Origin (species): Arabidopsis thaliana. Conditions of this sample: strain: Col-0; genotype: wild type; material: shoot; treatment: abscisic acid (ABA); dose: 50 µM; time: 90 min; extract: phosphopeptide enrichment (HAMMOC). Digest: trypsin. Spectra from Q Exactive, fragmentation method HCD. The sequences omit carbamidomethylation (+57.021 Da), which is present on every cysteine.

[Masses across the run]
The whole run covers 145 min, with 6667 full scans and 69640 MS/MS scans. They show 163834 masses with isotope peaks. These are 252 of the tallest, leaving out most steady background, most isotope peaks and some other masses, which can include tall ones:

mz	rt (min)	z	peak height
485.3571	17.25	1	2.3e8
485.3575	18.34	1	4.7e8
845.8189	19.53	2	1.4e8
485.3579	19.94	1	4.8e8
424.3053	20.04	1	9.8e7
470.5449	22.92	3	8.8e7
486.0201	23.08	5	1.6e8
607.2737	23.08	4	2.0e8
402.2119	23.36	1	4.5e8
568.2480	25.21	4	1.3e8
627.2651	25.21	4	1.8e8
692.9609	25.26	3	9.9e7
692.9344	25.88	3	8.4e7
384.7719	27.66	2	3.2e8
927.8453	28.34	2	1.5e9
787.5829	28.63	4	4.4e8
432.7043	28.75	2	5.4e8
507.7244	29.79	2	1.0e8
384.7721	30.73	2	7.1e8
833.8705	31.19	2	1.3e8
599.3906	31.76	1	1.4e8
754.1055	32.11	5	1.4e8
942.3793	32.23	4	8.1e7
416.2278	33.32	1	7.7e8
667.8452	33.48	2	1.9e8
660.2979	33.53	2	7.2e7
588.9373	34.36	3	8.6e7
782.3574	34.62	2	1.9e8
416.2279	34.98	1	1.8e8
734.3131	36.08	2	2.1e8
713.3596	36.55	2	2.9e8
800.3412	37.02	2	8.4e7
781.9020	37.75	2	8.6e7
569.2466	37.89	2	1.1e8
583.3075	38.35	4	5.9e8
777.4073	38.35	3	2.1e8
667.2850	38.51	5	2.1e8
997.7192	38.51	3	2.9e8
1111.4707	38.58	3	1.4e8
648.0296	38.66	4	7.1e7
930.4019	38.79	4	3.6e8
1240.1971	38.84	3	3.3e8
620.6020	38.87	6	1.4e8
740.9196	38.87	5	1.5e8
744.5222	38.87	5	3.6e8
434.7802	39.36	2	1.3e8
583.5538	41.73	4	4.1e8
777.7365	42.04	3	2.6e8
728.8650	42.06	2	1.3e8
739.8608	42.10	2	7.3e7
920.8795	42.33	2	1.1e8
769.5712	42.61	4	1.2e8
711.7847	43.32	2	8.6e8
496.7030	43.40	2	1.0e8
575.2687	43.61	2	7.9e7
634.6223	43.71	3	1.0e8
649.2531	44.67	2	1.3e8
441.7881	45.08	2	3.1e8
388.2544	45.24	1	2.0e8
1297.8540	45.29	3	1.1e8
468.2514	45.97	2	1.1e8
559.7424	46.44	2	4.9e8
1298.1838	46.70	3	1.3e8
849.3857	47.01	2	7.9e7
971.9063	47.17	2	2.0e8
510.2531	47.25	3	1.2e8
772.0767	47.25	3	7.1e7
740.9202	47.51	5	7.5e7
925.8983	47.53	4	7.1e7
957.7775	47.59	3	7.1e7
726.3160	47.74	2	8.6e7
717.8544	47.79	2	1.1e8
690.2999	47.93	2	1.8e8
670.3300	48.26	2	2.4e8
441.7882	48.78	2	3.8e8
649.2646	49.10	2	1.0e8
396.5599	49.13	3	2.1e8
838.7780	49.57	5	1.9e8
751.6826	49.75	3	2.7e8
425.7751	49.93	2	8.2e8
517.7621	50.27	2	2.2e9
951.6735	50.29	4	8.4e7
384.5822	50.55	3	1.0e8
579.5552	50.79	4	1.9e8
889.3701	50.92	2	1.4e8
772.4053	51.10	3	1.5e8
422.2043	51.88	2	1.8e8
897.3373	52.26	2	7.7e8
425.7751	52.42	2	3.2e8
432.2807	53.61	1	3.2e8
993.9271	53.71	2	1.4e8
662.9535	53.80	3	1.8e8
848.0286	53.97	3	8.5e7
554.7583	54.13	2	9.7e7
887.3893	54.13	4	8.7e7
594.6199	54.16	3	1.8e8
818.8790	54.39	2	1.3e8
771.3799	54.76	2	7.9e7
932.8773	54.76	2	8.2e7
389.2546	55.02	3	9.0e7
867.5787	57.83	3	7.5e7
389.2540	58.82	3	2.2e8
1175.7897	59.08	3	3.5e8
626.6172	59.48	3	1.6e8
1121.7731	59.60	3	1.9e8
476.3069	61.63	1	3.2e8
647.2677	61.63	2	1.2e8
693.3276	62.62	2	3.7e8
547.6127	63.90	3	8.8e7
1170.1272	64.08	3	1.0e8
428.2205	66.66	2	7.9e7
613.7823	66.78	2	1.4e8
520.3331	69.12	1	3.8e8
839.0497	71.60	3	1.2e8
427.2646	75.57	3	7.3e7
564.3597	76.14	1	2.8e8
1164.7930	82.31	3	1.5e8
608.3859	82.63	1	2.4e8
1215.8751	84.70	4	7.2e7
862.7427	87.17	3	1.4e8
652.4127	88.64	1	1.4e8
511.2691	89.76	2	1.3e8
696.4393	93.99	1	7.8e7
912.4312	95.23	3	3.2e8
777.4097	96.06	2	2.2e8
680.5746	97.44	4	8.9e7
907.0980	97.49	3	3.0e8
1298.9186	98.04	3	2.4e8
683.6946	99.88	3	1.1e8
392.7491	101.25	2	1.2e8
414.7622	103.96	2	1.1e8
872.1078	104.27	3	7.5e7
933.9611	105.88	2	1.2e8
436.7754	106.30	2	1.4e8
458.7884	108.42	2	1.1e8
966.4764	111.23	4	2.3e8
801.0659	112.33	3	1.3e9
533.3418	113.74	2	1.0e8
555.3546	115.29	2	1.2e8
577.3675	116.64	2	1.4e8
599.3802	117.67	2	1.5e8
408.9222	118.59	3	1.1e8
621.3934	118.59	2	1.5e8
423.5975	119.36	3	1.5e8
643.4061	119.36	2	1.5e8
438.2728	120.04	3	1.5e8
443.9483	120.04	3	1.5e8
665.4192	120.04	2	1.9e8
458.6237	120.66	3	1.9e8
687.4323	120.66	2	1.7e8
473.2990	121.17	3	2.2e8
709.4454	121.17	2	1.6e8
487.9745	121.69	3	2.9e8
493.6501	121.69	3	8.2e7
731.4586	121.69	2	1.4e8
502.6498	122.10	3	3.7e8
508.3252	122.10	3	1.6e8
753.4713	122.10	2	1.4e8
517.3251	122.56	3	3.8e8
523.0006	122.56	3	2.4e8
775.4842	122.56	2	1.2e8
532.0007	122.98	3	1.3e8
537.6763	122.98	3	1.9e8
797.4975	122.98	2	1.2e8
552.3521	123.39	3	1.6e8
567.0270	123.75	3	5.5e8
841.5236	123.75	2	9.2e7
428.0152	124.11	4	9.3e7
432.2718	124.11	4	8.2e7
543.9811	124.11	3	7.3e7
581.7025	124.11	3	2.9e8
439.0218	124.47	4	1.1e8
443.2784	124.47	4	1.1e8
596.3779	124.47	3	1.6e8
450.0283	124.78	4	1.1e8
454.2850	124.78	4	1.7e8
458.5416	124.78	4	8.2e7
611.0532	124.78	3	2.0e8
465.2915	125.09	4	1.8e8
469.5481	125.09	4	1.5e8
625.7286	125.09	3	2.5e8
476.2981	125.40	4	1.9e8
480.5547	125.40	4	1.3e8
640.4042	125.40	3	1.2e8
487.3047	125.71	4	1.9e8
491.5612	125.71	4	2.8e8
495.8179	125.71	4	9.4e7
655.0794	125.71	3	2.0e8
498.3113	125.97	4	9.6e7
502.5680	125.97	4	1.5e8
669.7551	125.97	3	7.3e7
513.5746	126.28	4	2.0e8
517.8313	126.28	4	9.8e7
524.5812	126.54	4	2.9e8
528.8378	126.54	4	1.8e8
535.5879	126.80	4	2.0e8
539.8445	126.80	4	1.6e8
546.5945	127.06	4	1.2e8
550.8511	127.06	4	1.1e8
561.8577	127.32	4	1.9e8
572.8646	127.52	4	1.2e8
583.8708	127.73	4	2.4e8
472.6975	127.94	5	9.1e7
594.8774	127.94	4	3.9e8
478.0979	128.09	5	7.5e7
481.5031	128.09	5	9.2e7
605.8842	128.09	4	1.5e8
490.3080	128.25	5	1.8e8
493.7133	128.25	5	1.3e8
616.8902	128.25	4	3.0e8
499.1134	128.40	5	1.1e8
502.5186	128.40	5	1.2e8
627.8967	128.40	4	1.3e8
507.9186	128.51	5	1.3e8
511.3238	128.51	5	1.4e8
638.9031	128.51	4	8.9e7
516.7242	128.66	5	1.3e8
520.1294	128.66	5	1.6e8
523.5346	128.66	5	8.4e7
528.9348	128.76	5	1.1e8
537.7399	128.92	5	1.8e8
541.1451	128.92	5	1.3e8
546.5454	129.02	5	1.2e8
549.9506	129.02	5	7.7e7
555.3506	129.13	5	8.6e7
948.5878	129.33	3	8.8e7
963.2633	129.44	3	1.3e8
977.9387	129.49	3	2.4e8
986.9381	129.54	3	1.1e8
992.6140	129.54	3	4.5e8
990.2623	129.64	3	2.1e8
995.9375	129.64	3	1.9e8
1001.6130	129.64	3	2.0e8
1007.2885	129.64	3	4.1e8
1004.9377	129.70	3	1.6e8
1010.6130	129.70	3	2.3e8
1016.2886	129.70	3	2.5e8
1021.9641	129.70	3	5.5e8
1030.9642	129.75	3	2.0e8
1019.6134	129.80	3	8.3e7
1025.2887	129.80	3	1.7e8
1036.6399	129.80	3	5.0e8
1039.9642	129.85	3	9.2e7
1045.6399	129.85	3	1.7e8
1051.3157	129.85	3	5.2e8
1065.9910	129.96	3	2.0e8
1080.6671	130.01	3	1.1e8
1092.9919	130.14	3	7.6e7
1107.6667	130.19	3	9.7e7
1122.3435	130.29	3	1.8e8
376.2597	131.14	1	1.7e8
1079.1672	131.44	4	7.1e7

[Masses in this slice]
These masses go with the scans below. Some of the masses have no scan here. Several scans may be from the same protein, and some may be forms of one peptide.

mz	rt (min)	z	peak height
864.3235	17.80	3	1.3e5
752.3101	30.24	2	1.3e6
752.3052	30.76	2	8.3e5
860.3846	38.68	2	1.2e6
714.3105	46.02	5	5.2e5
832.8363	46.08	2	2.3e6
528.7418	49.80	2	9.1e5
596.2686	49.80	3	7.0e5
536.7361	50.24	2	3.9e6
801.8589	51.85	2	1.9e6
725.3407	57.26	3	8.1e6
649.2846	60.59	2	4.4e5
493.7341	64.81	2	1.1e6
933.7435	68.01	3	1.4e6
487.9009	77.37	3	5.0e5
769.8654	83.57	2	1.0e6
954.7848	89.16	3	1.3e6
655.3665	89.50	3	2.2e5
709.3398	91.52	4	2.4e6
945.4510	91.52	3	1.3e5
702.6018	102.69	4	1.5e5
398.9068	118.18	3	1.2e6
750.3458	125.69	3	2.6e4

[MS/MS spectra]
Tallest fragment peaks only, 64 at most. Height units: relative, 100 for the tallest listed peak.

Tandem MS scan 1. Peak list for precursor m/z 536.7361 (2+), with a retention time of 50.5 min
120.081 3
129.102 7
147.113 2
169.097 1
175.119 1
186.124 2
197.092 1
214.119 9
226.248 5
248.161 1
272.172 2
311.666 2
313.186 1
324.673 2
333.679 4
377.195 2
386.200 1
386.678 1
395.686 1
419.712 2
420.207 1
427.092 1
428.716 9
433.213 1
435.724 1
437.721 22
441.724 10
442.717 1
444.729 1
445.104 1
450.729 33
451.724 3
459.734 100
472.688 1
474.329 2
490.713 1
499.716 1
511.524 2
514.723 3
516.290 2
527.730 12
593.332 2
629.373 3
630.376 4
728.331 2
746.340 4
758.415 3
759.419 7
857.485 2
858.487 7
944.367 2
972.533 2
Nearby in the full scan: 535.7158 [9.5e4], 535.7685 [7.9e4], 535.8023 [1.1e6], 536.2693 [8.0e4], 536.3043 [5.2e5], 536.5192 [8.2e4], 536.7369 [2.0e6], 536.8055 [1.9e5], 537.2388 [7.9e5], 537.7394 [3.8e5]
Proposed sequence: unidentified
Part of the spectrum fits: VNVELNNIR (2+, m/z 535.80): 175.119: y1+, 214.119: b2+, 313.186: b3+, 516.290: y4+, 629.373: y5+, 758.415: y6+, 857.485: y7+

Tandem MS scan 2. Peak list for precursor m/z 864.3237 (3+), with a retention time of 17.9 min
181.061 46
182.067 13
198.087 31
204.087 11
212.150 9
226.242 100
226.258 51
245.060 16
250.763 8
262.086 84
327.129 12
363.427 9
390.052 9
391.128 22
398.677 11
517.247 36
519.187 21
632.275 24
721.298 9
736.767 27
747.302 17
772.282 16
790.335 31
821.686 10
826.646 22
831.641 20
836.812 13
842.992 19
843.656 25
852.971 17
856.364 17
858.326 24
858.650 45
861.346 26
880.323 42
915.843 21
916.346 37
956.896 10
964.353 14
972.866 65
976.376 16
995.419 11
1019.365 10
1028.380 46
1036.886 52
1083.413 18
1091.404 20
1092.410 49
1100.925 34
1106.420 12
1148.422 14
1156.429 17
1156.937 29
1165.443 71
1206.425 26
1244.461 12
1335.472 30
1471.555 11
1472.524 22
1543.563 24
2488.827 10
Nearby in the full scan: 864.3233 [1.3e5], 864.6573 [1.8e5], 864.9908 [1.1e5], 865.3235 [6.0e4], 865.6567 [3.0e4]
Proposed sequence: NM[Oxidation]EQQNASEAHEDDDNDDNNNR
ID confidence: confident, 99%
Matched peaks: 198.087: b2-CH4SO+, 245.060: b2-NH3+, 262.086: b2+, 327.129: b3-CH4SO+, 391.128: b3+, 517.247: y4+, 519.187: b4+, 632.275: y5+, 736.767: y12++, 747.302: y6+, 772.282: y13++, 836.812: y14++, 842.992: parent-CH4SO+++, 858.326: parent-H2O+++, 858.650: parent-NH3+++, 861.346: y7+, 880.323: y15++, 915.843: y16++, 916.346: y16++ isotope, 964.353: y17-NH3++, 972.866: y17++, 976.376: y8+, 1028.380: y18-NH3++, 1036.886: y18++, 1091.404: y9+, 1092.410: y19-NH3++, 1100.925: y19++, 1156.429: y20-H2O++, 1156.937: y20-NH3++, 1165.443: y20++, 1206.425: y10+, 1335.472: y11+, 1472.524: y12+, 1543.563: y13+

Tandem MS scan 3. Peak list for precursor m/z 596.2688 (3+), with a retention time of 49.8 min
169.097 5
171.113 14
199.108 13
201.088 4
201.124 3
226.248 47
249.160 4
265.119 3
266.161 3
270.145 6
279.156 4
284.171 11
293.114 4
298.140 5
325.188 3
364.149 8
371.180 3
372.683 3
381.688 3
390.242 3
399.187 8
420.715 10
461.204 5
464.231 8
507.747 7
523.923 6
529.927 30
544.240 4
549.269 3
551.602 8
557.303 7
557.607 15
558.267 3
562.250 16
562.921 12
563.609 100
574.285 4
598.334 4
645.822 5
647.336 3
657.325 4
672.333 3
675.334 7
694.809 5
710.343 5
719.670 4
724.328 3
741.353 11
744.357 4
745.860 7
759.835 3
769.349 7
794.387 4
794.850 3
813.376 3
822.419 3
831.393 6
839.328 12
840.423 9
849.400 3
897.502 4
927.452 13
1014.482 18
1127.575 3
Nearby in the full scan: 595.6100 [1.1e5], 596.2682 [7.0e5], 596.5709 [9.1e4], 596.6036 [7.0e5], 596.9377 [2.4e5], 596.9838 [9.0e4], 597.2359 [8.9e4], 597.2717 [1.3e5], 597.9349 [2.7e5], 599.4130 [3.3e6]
Proposed sequence: TPAEYISSVS[Phospho]DSSVHK
ID confidence: confident, 99%
Matched peaks: 169.097: internal PA, 171.113: a2+, 199.108: b2+, 201.088: internal AE, 201.124: internal IS, 265.119: internal EY-CO, 266.161: y2-H2O+, 270.145: b3+, 279.156: y5++, 284.171: y2+, 293.114: internal EY, 298.140: internal PAE, 364.149: internal AEY, 371.180: y7-H3PO4++, 399.187: b4+, 420.715: y8-H3PO4++, 461.204: internal PAEY, 464.231: y9-H3PO4++, 507.747: y10-H3PO4++, 544.240: b5-H2O+, 557.303: y5+, 562.250: b5+, 563.609: parent-H3PO4+++, 574.285: internal PAEYI, 645.822: y12-H3PO4++, 647.336: a6+, 657.325: b6-H2O+, 672.333: y6+, 675.334: b6+, 694.809: y12++, 710.343: y13-H3PO4++, 741.353: y7-H3PO4+, 744.357: b7-H2O+, 745.860: y14-H3PO4++, 794.387: y15-H3PO4++, 794.850: y14++, 831.393: b8-H2O+, 839.328: y7+, 840.423: y8-H3PO4+, 849.400: b8+, 927.452: y9-H3PO4+, 1014.482: y10-H3PO4+, 1127.575: y11-H3PO4+

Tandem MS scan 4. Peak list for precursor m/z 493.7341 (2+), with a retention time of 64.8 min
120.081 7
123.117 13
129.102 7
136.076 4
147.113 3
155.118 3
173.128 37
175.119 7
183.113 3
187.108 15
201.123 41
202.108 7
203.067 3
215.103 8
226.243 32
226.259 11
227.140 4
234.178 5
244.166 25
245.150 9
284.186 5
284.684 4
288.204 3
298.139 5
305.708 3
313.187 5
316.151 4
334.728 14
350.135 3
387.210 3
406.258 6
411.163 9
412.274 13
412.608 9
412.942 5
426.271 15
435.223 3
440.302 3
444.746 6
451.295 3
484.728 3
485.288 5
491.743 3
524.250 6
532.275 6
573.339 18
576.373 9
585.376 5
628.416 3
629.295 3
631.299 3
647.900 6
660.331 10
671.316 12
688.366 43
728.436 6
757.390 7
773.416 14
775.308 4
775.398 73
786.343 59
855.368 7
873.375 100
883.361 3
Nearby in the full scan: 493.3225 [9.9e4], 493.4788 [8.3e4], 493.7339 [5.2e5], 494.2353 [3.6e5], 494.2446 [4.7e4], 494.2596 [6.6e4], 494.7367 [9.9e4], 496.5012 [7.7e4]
Proposed sequence: ISDFLS[Phospho]PK
ID confidence: confident, 99%
Matched peaks: 120.081: Imm-F, 129.102: y1-H2O+, 147.113: y1+, 173.128: a2+, 183.113: b2-H2O+, 201.123: b2+, 203.067: internal SD, 227.140: y2-NH3+, 244.166: y2+, 298.139: b3-H2O+, 313.187: y3-H3PO4+, 316.151: b3+, 350.135: internal SDF, 411.163: y3+, 426.271: y4-H3PO4+, 444.746: parent-H3PO4++, 484.728: parent-H2O++, 524.250: y4+, 573.339: y5-H3PO4+, 671.316: y5+, 688.366: y6-H3PO4+, 775.398: y7-H3PO4+, 786.343: y6+, 855.368: y7-H2O+, 873.375: y7+

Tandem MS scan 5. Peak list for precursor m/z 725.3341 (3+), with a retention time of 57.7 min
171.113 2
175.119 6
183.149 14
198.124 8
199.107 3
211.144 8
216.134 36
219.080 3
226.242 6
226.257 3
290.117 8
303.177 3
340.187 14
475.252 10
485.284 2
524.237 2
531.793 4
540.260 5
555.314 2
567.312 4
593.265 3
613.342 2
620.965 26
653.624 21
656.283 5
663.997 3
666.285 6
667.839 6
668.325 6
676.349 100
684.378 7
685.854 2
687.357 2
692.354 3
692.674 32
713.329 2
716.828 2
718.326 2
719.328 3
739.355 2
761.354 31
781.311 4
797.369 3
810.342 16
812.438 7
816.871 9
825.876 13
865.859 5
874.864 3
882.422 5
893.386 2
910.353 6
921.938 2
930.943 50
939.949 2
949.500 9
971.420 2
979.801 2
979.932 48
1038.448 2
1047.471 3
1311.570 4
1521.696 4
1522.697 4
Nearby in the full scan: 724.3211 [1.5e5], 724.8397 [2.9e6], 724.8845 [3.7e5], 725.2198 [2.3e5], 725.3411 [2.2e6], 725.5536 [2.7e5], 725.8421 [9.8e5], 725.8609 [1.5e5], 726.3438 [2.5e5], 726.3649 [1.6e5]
Proposed sequence: SKPIEPLGS[Phospho]FKEDTCTER
ID confidence: confident, 99%
Matched peaks: 171.113: internal LG, 175.119: y1+, 183.149: internal PI-CO, 198.124: b2-H2O+, 199.107: b2-NH3+, 211.144: internal PI, 216.134: b2+, 340.187: internal PIE, 555.314: b5+, 593.265: y9++, 653.624: y16+++, 656.283: y11-H3PO4++, 666.285: y5+, 692.674: parent-H3PO4+++, 719.328: parent-H2O+++, 761.354: y13-H3PO4++, 781.311: y6+, 810.342: y13++, 825.876: y14-H3PO4++, 865.859: y14-H2O++, 874.864: y14++, 882.422: y15-H3PO4++, 910.353: y7+, 930.943: y16-H3PO4++, 971.420: y16-NH3++, 979.932: y16++, 1038.448: y8+, 1311.570: y11-H3PO4+, 1521.696: y13-H3PO4+, 1522.697: y13-H3PO4+ isotope

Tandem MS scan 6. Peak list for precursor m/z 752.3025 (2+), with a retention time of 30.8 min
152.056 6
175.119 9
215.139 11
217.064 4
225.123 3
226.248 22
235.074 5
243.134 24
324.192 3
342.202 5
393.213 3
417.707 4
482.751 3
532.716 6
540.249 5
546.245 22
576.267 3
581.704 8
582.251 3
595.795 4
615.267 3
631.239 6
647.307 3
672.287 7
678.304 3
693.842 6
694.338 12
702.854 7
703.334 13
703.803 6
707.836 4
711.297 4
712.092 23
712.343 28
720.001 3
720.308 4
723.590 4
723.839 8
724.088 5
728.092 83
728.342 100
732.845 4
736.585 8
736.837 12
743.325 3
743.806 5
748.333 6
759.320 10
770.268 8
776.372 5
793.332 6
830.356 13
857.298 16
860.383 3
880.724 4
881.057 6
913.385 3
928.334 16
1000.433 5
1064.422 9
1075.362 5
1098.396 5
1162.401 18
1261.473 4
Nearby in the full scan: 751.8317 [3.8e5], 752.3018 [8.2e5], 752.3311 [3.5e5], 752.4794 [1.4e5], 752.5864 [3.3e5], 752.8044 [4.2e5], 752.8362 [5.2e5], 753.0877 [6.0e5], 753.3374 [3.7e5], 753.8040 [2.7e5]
Proposed sequence: ELVSM[Oxidation]ASGS[Phospho]PCNR
ID confidence: confident, 99%
Matched peaks: 175.119: y1+, 215.139: a2+, 225.123: b2-H2O+, 243.134: b2+, 324.192: b3-H2O+, 342.202: b3+, 532.716: y10-H3PO4++, 546.245: y4+, 576.267: b5+, 581.704: y10++, 582.251: y11-H3PO4++, 615.267: y5-H3PO4+, 631.239: y11++, 647.307: b6+, 672.287: y6-H3PO4+, 720.308: parent-CH4SO++, 759.320: y7-H3PO4+, 770.268: y6+, 830.356: y8-H3PO4+, 857.298: y7+, 860.383: b9-H3PO4+, 928.334: y8+, 1064.422: y10-H3PO4+, 1075.362: y9+, 1098.396: y10-CH4SO+, 1162.401: y10+, 1261.473: y11+

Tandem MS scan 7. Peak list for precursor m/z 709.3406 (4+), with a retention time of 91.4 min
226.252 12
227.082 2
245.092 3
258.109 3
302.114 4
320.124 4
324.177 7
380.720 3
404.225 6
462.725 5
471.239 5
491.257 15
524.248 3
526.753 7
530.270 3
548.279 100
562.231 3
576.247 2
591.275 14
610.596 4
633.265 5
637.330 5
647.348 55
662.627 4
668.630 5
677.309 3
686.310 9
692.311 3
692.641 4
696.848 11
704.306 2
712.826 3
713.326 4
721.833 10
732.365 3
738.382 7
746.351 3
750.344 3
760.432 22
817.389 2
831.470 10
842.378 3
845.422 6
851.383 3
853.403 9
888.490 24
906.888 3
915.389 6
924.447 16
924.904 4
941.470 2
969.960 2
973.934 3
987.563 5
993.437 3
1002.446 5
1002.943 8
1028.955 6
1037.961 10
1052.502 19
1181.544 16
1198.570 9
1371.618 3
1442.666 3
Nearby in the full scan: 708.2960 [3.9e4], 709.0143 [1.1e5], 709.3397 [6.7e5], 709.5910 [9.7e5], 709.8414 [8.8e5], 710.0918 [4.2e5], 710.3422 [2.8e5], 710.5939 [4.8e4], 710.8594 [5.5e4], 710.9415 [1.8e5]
Proposed sequence: DAVTHLTDAQEW[Trp->Kynurenin]AGGGSM[Oxidation]VGALVGSTQR
ID confidence: fairly confident, 90%
Matched peaks: 258.109: internal QE, 302.114: internal EW[Trp->Kynurenin]-H2O, 320.124: internal EW[Trp->Kynurenin], 324.177: y6++, 380.720: y7++, 404.225: y3+, 462.725: b9++, 491.257: y4+, 524.248: b5+, 526.753: b10++, 530.270: y5-H2O+, 548.279: y5+, 591.275: b11++, 637.330: b6+, 647.348: y6+, 677.309: b12-H2O++, 686.310: b12++, 696.848: y15++, 712.826: b13-H2O++, 713.326: b13-NH3++, 721.833: b13++, 732.365: y16++, 738.382: b7+, 750.344: b14++, 760.432: y7+, 831.470: y8+, 853.403: b8+, 888.490: y9+, 915.389: b18-H2O++, 924.447: b9+, 973.934: b19++, 987.563: y10+, 993.437: b20-H2O++, 1002.446: b20++, 1002.943: b20++ isotope, 1028.955: b21-H2O++, 1037.961: b21++, 1052.502: b10+, 1181.544: b11+, 1371.618: b12+, 1442.666: b13+

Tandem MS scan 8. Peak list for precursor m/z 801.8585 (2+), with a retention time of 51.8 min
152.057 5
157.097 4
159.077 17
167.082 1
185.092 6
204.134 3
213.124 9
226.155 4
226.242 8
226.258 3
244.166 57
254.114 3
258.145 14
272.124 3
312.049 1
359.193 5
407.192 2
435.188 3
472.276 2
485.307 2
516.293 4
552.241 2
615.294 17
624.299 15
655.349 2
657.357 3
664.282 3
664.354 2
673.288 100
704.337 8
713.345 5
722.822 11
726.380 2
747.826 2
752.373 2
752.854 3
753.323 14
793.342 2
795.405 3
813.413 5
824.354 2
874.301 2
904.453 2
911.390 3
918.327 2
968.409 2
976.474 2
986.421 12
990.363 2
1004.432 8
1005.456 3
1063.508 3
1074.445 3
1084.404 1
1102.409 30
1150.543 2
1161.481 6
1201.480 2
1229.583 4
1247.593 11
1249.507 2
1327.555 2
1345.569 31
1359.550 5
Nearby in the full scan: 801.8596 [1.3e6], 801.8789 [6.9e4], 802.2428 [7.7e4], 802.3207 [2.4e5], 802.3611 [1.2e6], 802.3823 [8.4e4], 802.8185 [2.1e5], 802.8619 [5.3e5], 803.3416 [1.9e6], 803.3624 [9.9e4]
Proposed sequence: unknown

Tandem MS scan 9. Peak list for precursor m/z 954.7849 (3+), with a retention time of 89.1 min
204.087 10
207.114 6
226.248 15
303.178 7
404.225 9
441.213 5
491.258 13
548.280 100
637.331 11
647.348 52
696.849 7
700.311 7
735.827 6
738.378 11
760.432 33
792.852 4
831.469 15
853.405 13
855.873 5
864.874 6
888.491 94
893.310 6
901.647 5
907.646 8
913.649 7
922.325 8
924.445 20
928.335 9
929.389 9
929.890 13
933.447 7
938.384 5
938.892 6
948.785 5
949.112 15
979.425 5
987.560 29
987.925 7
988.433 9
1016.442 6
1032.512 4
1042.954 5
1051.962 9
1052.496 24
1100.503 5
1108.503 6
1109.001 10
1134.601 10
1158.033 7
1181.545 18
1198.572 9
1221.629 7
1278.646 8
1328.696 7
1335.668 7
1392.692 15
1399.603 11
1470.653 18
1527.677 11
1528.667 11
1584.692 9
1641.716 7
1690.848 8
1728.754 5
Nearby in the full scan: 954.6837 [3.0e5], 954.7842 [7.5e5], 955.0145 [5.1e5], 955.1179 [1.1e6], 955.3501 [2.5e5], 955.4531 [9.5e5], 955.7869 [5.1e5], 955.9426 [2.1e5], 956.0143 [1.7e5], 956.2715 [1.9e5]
Against scan 7, the neutral mass is about 28.00 Da heavier. Recurring here: scan 7's y4+, y5+, y6+, y7+, y8+, y9+, y10+ and y15++. Moved by the same mass, divided by the ion's charge: scan 7's b12+ to 1399.603, b12++ to 700.311, b13+ to 1470.653, b13++ to 735.827, b19++ to 987.925.
Proposed sequence: DAVTHLTDAQEW[Dioxidation]AGGGSM[Oxidation]VGALVGSTQR
ID confidence: fairly confident, 90%
Matched peaks: 303.178: y2+, 404.225: y3+, 491.258: y4+, 548.280: y5+, 637.331: b6+, 647.348: y6+, 696.849: y15++, 700.311: b12++, 735.827: b13++, 738.378: b7+, 760.432: y7+, 792.852: b15++, 831.469: y8+, 853.405: b8+, 855.873: b17-H2O++, 864.874: b17++, 888.491: y9+, 924.445: b9+, 929.389: b18-H2O++, 929.890: b18-NH3++, 933.447: parent-CH4SO+++, 948.785: parent-H2O+++, 949.112: parent-NH3+++, 979.425: b19-NH3++, 987.560: y10+, 987.925: b19++, 988.433: b19++ isotope, 1016.442: b20++, 1042.954: b21-H2O++, 1051.962: b21++, 1052.496: b10+, 1108.503: b22++, 1109.001: b22++ isotope, 1134.601: y11+, 1158.033: b23++, 1181.545: b11+, 1221.629: y12+, 1278.646: y13+, 1328.696: y15-CH4SO+, 1335.668: y14+, 1392.692: y15+, 1399.603: b12+, 1470.653: b13+, 1527.677: b14+, 1528.667: b14+ isotope, 1584.692: b15+, 1641.716: b16+, 1728.754: b17+

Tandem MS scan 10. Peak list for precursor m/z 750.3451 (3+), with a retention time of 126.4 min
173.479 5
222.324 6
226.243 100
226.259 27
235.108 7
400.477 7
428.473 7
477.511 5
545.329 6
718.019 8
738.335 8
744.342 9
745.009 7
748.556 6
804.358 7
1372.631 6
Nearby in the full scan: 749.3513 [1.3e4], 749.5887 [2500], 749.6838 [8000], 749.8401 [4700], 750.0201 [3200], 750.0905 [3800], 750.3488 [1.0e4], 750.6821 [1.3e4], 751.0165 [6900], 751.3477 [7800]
Proposed sequence: unassigned

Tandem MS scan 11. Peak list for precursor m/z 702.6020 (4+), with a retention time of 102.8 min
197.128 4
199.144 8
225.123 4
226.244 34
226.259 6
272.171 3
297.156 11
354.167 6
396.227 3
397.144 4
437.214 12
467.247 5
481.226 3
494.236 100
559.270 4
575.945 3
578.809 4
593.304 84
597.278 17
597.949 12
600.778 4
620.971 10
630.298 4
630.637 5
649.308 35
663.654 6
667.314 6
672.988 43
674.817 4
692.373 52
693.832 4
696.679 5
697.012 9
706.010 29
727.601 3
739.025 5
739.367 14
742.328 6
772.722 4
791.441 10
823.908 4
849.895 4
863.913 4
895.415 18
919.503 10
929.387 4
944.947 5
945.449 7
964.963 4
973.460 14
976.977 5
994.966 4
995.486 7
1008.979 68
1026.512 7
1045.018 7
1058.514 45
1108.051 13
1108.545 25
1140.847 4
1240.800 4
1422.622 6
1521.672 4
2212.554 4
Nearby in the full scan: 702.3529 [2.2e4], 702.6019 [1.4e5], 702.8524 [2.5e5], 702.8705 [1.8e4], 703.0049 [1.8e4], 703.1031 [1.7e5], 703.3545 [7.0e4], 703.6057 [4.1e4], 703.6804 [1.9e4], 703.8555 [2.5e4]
Proposed sequence: [Gln->pyro-Glu]-QIELKPGFLM[Oxidation]EHDHDVGAVVVGFDR
ID confidence: confident, 99%
Matched peaks: 197.128: a2+, 199.144: internal VV, 225.123: b2+, 297.156: y5++, 354.167: b3+, 396.227: y7++, 437.214: y3+, 467.247: b4+, 494.236: y4+, 578.809: b10++, 593.304: y5+, 597.278: b15+++, 630.298: b16+++, 630.637: b16+++ isotope, 649.308: b17+++, 672.988: b18+++, 692.373: y6+, 706.010: b19+++, 791.441: y7+, 895.415: b15++, 919.503: y9+, 944.947: b16++, 945.449: b16++ isotope, 973.460: b17++, 1008.979: b18++, 1058.514: b19++, 1108.051: b20++, 1108.545: b20++ isotope

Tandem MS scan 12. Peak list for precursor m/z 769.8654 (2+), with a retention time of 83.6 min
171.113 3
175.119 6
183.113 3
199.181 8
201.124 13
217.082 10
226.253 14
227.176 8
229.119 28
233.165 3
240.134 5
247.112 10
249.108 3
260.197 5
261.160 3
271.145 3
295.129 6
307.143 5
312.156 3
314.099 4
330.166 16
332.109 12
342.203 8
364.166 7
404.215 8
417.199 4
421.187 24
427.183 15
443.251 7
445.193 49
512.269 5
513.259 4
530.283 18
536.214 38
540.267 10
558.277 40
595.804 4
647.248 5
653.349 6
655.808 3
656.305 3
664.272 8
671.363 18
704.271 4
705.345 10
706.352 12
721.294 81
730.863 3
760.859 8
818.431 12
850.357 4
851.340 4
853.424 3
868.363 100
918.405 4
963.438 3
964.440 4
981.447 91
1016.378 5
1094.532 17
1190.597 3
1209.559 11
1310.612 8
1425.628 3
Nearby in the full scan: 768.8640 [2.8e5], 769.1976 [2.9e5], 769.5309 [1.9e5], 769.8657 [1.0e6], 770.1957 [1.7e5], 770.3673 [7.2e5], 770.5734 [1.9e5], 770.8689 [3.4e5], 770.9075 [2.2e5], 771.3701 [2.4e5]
Proposed sequence: LDTDILFGQN[Deamidated]GGCK
ID confidence: confident, 99%
Matched peaks: 199.181: internal IL-CO, 201.124: a2+, 217.082: internal DT, 227.176: internal IL, 229.119: b2+, 233.165: internal LF-CO, 261.160: internal LF, 307.143: y2+, 312.156: b3-H2O+, 314.099: internal DTD-H2O, 330.166: b3+, 332.109: internal DTD, 342.203: internal DIL, 364.166: y3+, 417.199: a4+, 421.187: y4+, 427.183: b4-H2O+, 443.251: internal TDIL, 445.193: b4+, 530.283: a5+, 536.214: y5+, 540.267: b5-H2O+, 558.277: b5+, 647.248: y6-NH3+, 653.349: b6-H2O+, 655.808: y12++, 656.305: y12++ isotope, 664.272: y6+, 671.363: b6+, 704.271: y7-NH3+, 721.294: y7+, 760.859: parent-H2O++, 818.431: b7+, 851.340: y8-NH3+, 868.363: y8+, 981.447: y9+, 1094.532: y10+, 1209.559: y11+, 1310.612: y12+, 1425.628: y13+

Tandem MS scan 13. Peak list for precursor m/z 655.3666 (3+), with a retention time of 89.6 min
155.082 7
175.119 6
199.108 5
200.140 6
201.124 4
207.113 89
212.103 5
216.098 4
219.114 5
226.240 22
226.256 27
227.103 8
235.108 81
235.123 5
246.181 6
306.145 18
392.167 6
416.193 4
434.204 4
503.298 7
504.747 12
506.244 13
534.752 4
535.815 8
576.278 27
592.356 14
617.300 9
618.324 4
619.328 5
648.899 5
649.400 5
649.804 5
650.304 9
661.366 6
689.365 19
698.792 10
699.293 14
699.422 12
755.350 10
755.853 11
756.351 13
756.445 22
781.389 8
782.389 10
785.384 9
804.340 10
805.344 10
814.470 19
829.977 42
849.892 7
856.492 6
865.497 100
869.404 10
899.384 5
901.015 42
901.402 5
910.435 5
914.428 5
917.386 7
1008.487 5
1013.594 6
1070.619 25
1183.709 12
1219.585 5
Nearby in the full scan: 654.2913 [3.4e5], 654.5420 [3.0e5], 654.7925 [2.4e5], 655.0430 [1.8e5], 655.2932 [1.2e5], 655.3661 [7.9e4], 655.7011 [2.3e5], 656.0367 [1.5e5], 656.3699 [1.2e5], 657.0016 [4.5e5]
Proposed sequence: YAAFNTLLGAKPIEGATVK
ID confidence: confident, 99%
Matched peaks: 200.140: internal AK, 201.124: y4-NH3++, 207.113: a2+, 216.098: internal NT, 219.114: internal AF, 235.108: b2+, 246.181: y2+, 306.145: b3+, 434.204: internal AFNT, 535.815: y11++, 592.356: y12++, 648.899: y13++, 649.400: y13++ isotope, 699.422: y14++, 756.445: y15++, 781.389: b7+, 814.470: y8+, 829.977: y16++, 856.492: y17-H2O++, 865.497: y17++, 901.015: y18++, 1013.594: y10+, 1070.619: y11+, 1183.709: y12+

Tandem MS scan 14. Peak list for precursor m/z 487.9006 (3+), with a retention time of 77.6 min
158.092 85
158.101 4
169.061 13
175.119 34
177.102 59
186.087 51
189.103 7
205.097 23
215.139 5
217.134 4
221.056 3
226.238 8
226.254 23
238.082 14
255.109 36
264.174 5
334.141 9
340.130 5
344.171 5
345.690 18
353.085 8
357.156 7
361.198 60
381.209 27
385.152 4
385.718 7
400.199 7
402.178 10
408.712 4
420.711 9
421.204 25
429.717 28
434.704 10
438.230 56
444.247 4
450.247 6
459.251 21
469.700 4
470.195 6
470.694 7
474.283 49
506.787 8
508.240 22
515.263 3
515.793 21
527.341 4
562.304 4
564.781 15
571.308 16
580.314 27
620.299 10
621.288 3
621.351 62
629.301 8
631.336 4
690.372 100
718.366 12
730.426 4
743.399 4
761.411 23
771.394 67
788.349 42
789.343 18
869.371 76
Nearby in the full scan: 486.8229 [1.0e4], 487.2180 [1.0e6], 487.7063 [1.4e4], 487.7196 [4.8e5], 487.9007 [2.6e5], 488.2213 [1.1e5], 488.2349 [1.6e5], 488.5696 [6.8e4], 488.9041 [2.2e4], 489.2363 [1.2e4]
Proposed sequence: GFELFS[Phospho]SSPVRR
ID confidence: tentative, 40%
Close rivals: GFELFSSS[Phospho]PVRR (tentative, 40%); GFELFSS[Phospho]SPVRR (doubtful, 20%)
Matched peaks (top candidate): 158.092: y1-NH3+, 175.119: y1+, 177.102: a2+, 205.097: b2+, 264.174: y4++, 334.141: b3+, 385.718: y7-H3PO4++, 434.704: y7++, 459.251: y8-H3PO4++, 508.240: y8++, 515.793: y9-H3PO4++, 527.341: y4+, 564.781: y9++, 580.314: y10-H3PO4++, 620.299: y10-H2O++, 629.301: y10++

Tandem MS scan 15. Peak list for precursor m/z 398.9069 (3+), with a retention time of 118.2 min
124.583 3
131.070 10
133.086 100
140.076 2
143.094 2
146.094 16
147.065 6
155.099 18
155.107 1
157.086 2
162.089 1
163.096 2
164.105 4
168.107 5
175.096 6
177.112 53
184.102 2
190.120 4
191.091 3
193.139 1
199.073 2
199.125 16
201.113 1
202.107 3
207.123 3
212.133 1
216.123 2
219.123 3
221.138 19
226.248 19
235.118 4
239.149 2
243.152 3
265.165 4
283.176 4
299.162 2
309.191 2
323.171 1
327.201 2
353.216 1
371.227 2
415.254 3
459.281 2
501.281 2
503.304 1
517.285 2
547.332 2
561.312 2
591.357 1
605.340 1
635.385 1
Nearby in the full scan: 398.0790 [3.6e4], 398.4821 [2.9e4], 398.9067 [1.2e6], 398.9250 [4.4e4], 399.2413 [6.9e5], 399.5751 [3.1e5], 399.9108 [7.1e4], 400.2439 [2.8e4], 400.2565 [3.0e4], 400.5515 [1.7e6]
Proposed sequence: unknown

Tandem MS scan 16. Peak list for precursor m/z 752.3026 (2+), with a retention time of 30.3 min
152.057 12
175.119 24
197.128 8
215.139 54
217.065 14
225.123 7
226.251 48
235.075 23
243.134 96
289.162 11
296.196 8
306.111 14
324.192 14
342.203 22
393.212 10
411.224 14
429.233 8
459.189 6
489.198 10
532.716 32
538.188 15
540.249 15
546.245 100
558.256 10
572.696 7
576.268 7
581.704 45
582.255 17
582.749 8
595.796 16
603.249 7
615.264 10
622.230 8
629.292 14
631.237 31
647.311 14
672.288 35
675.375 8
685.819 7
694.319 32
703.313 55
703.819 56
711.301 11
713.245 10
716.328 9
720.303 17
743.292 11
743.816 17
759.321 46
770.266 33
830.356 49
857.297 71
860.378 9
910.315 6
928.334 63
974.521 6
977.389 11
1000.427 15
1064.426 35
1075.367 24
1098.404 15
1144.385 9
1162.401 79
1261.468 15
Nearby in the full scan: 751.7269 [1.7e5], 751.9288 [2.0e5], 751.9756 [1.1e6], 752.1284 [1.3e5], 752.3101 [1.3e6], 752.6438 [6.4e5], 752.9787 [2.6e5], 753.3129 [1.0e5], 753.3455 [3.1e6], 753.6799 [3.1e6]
The same precursor as scan 6 and at about the same time. Shared peaks include scan 6's y6+, y7+, y8+, y9+, y10+, y10++, y11+ and y11++.
Proposed sequence: ELVSM[Oxidation]ASGS[Phospho]PCNR
ID confidence: confident, 99%
Matched peaks: 175.119: y1+, 215.139: a2+, 217.065: internal SM[Oxidation]-H2O, 225.123: b2-H2O+, 235.075: internal SM[Oxidation], 243.134: b2+, 289.162: y2+, 306.111: internal SM[Oxidation]A, 324.192: b3-H2O+, 342.203: b3+, 411.224: b4-H2O+, 429.233: b4+, 489.198: y9-H3PO4++, 532.716: y10-H3PO4++, 538.188: y9++, 546.245: y4+, 558.256: b5-H2O+, 572.696: y10-H2O++, 576.268: b5+, 581.704: y10++, 582.255: y11-H3PO4++, 615.264: y5-H3PO4+, 622.230: y11-H2O++, 629.292: b6-H2O+, 631.237: y11++, 647.311: b6+, 672.288: y6-H3PO4+, 703.313: parent-H3PO4++, 703.819: parent-H3PO4++ isotope, 713.245: y5+, 716.328: b7-H2O+, 720.303: parent-CH4SO++, 743.292: parent-H2O++, 759.321: y7-H3PO4+, 770.266: y6+, 830.356: y8-H3PO4+, 857.297: y7+, 860.378: b9-H3PO4+, 910.315: y8-H2O+, 928.334: y8+, 977.389: y9-H3PO4+, 1064.426: y10-H3PO4+, 1075.367: y9+, 1098.404: y10-CH4SO+, 1144.385: y10-H2O+, 1162.401: y10+, 1261.468: y11+

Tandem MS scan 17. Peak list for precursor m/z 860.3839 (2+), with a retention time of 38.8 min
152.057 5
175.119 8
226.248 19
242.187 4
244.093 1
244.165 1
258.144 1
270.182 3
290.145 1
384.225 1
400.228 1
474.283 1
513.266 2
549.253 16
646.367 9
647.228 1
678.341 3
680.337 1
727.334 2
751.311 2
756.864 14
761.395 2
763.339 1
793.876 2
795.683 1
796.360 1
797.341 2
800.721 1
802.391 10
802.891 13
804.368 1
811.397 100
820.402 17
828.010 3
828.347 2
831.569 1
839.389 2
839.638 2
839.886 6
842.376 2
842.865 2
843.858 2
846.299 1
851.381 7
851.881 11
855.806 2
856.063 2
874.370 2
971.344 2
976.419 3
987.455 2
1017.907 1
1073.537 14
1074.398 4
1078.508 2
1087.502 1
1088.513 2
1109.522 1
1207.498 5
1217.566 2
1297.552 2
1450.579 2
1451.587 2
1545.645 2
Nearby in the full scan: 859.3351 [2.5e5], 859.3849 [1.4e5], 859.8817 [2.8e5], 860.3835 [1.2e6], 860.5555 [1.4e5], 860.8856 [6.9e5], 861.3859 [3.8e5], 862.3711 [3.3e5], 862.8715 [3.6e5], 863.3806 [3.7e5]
Proposed sequence: HERGS[Phospho]PSQDTAWLR
ID confidence: confident, 99%
Matched peaks: 175.119: y1+, 244.093: internal QD, 474.283: y3+, 549.253: b5-H3PO4+, 646.367: y5+, 647.228: b5+, 678.341: y12-H3PO4++, 727.334: y12++, 761.395: y6+, 811.397: parent-H3PO4++, 851.381: parent-H2O++, 851.881: parent-H2O++ isotope, 976.419: b9-H3PO4+, 1073.537: y9+, 1074.398: b9+, 1297.552: y11+, 1545.645: b13+

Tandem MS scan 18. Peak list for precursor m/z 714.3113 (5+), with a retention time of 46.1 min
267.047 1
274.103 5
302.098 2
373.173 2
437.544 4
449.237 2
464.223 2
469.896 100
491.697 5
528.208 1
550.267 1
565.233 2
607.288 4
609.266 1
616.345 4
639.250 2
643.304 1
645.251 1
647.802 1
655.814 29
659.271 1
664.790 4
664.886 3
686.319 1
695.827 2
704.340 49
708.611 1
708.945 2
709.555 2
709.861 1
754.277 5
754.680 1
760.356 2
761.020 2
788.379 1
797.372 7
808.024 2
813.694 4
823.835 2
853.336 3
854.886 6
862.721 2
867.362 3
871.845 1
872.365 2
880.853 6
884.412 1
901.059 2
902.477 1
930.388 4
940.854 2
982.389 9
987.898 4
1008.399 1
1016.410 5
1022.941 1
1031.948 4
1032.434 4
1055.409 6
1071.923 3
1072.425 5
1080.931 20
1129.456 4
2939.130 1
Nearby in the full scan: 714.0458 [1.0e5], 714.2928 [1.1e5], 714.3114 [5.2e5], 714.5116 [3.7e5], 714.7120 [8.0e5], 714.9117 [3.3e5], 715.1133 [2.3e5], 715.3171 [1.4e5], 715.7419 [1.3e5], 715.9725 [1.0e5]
Proposed sequence: LRS[Phospho]SDDLDFCNDKNVDGEPPNSDRPASSSHR
ID confidence: tentative, 55%
Close rivals: LRSS[Phospho]DDLDFCNDKNVDGEPPNSDRPASSSHR (tentative, 40%)
Matched peaks (top candidate): 302.098: internal DGE, 437.544: y12+++, 449.237: y8++, 469.896: y13+++, 491.697: b8++, 550.267: y10++, 565.233: b9++, 607.288: y11++, 639.250: b5+, 645.251: b10++, 655.814: y12++, 695.827: y13-NH3++, 704.340: y13++, 754.277: b6+, 760.356: y21+++, 797.372: y15++, 813.694: y22+++, 823.835: b13++, 854.886: y16++, 862.721: y23+++, 867.362: b7+, 871.845: b14-H2O++, 880.853: b14++, 884.412: b8-H3PO4+, 901.059: y24+++, 930.388: b15++, 982.389: b8+, 987.898: b16++, 1016.410: b17++, 1031.948: b18-H3PO4++, 1071.923: b18-H2O++, 1072.425: b18-NH3++, 1080.931: b18++, 1129.456: b9+

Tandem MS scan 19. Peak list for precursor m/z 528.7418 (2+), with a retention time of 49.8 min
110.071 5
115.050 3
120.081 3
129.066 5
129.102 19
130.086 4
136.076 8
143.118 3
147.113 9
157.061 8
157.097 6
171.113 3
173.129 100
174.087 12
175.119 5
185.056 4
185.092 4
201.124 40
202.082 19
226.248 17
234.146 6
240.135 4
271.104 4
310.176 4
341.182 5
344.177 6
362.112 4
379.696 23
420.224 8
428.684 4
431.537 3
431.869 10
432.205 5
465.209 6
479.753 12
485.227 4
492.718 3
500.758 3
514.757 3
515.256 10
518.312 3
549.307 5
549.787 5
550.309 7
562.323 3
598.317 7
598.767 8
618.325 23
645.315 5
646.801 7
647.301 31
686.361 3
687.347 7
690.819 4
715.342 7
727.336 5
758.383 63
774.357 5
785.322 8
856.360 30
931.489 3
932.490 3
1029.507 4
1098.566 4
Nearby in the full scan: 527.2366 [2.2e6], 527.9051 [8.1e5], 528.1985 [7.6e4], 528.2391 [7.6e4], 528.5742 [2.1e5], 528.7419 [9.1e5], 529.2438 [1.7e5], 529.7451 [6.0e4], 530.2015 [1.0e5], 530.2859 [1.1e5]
Proposed sequence: SLAS[Phospho]PTWSK
ID confidence: confident, 99%
Matched peaks: 129.102: y1-H2O+, 130.086: y1-NH3+, 147.113: y1+, 173.129: a2+, 201.124: b2+, 234.146: y2+, 341.182: b4-H3PO4+, 344.177: y6-H3PO4++, 379.696: y7-H3PO4++, 420.224: y3+, 428.684: y7++, 479.753: parent-H3PO4++, 485.227: y8++, 618.325: y5+, 687.347: y6-H3PO4+, 758.383: y7-H3PO4+, 785.322: y6+, 856.360: y7+

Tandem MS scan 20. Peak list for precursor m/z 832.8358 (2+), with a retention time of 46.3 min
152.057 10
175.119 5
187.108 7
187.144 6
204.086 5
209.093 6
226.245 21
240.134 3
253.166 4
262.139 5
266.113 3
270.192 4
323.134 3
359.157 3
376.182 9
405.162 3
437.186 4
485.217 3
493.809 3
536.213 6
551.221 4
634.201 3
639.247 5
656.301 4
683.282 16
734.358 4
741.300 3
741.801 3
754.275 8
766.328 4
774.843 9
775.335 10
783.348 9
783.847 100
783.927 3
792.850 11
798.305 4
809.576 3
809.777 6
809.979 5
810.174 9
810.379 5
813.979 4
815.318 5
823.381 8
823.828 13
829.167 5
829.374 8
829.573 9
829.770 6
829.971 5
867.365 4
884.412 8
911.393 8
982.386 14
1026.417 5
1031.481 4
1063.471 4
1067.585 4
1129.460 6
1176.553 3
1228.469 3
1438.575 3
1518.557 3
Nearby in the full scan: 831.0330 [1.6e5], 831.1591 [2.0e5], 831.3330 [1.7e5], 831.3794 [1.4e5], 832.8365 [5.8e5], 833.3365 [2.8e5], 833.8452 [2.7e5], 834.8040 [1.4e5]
Proposed sequence: LRS[Phospho]SDDLDFCNDK
ID confidence: fairly confident, 95%
Close rivals: LRSS[Phospho]DDLDFCNDK (doubtful, 5%)
Matched peaks (top candidate): 253.166: b2-NH3+, 262.139: y2+, 270.192: b2+, 359.157: y3-NH3+, 376.182: y3+, 437.186: b3+, 536.213: y4+, 639.247: b5+, 656.301: b6-H3PO4+, 683.282: y5+, 754.275: b6+, 783.847: parent-H3PO4++, 798.305: y6+, 823.828: parent-H2O++, 867.365: b7+, 884.412: b8-H3PO4+, 911.393: y7+, 982.386: b8+, 1026.417: y8+, 1031.481: b9-H3PO4+, 1129.460: b9+, 1228.469: y10+, 1518.557: b12+

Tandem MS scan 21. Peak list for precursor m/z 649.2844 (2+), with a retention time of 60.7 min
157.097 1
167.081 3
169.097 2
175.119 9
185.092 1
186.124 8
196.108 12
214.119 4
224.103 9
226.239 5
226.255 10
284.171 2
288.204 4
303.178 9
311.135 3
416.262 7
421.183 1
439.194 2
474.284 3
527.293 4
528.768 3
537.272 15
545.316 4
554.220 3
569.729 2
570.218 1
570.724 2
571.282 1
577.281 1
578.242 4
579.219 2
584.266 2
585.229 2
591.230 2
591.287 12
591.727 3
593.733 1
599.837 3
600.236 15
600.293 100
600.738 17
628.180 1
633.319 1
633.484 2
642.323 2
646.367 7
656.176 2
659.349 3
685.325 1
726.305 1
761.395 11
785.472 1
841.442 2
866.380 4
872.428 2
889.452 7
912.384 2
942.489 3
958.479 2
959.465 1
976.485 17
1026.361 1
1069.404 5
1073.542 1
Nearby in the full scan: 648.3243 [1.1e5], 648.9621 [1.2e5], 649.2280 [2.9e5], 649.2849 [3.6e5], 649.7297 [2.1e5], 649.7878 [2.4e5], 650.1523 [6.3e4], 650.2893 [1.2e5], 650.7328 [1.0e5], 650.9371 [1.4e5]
Against scan 17, the neutral mass is about 422.20 Da lighter. Shared peaks include scan 17's y1+, y3+, y5+, y6+ and y9+.
Proposed sequence: GS[Phospho]PSQDTAWLR
ID confidence: confident, 99%
Matched peaks: 157.097: internal PS-CO, 167.081: internal PS-H2O, 175.119: y1+, 185.092: internal PS, 224.103: b3-H3PO4+, 288.204: y2+, 311.135: b4-H3PO4+, 439.194: b5-H3PO4+, 474.284: y3+, 537.272: y9++, 545.316: y4+, 554.220: b6-H3PO4+, 600.293: parent-H3PO4++, 646.367: y5+, 726.305: b8-H3PO4+, 761.395: y6+, 872.428: y7-NH3+, 889.452: y7+, 912.384: b9-H3PO4+, 958.479: y8-H2O+, 959.465: y8-NH3+, 976.485: y8+, 1073.542: y9+

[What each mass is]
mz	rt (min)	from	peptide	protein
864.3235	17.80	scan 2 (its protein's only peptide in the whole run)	NM[Oxidation]EQQNASEAHEDDDNDDNNNR	RING1A (rests on one peptide)
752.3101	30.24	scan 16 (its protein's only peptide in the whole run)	ELVSM[Oxidation]ASGS[Phospho]PCNR	At4g19520 (rests on one peptide)
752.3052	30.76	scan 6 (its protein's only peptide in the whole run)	ELVSM[Oxidation]ASGS[Phospho]PCNR	At4g19520 (rests on one peptide)
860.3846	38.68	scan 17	HERGS[Phospho]PSQDTAWLR	OBE4
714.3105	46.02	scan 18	LRS[Phospho]SDDLDFCNDKNVDGEPPNSDRPASSSHR (site uncertain)	OBE4
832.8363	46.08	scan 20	LRS[Phospho]SDDLDFCNDK (site uncertain)	OBE4
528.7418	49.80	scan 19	SLAS[Phospho]PTWSK	OBE4
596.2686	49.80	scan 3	TPAEYISSVS[Phospho]DSSVHK	OBE4
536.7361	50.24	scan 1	unassigned	-
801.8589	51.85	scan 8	unassigned	-
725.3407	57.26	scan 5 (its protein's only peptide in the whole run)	SKPIEPLGS[Phospho]FKEDTCTER	Transmembrane protein (A0A178URN4) (rests on one peptide)
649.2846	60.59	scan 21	GS[Phospho]PSQDTAWLR	OBE4
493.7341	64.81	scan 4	ISDFLS[Phospho]PK	PGLP1B
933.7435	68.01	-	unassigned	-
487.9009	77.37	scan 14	GFELFS[Phospho]SSPVRR (site uncertain)	OBE4
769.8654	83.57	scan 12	LDTDILFGQN[Deamidated]GGCK	PGLP1B (or a close relative)
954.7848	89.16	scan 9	DAVTHLTDAQEW[Dioxidation]AGGGSM[Oxidation]VGALVGSTQR	PGLP1B (or a close relative)
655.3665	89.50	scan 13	YAAFNTLLGAKPIEGATVK	AGP31
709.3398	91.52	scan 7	DAVTHLTDAQEW[Trp->Kynurenin]AGGGSM[Oxidation]VGALVGSTQR	PGLP1B (or a close relative)
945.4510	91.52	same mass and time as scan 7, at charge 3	DAVTHLTDAQEW[Trp->Kynurenin]AGGGSM[Oxidation]VGALVGSTQR	PGLP1B (or a close relative)
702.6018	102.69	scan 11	[Gln->pyro-Glu]-QIELKPGFLM[Oxidation]EHDHDVGAVVVGFDR	PGLP1B (or a close relative)
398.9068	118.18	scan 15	unassigned	-
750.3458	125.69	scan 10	unassigned	-

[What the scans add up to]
- Scans 3, 14, 17, 18, 19, 20 and 21: 7 peptides of Protein OBERON 4 (OBE4, Q84TI3). These scans cover residues 4-34, 164-172, 402-417, 465-476 and 997-1010 of its 1162 residues.
- Scans 4, 7, 9, 11 and 12: 4 peptides of Phosphoglycolate phosphatase 1B, chloroplastic (PGLP1B, P0DKC4). These scans cover residues 195-219, 247-274, 308-321 and 351-358 of its 362 residues. 3 of the peptides could also come from a close relative.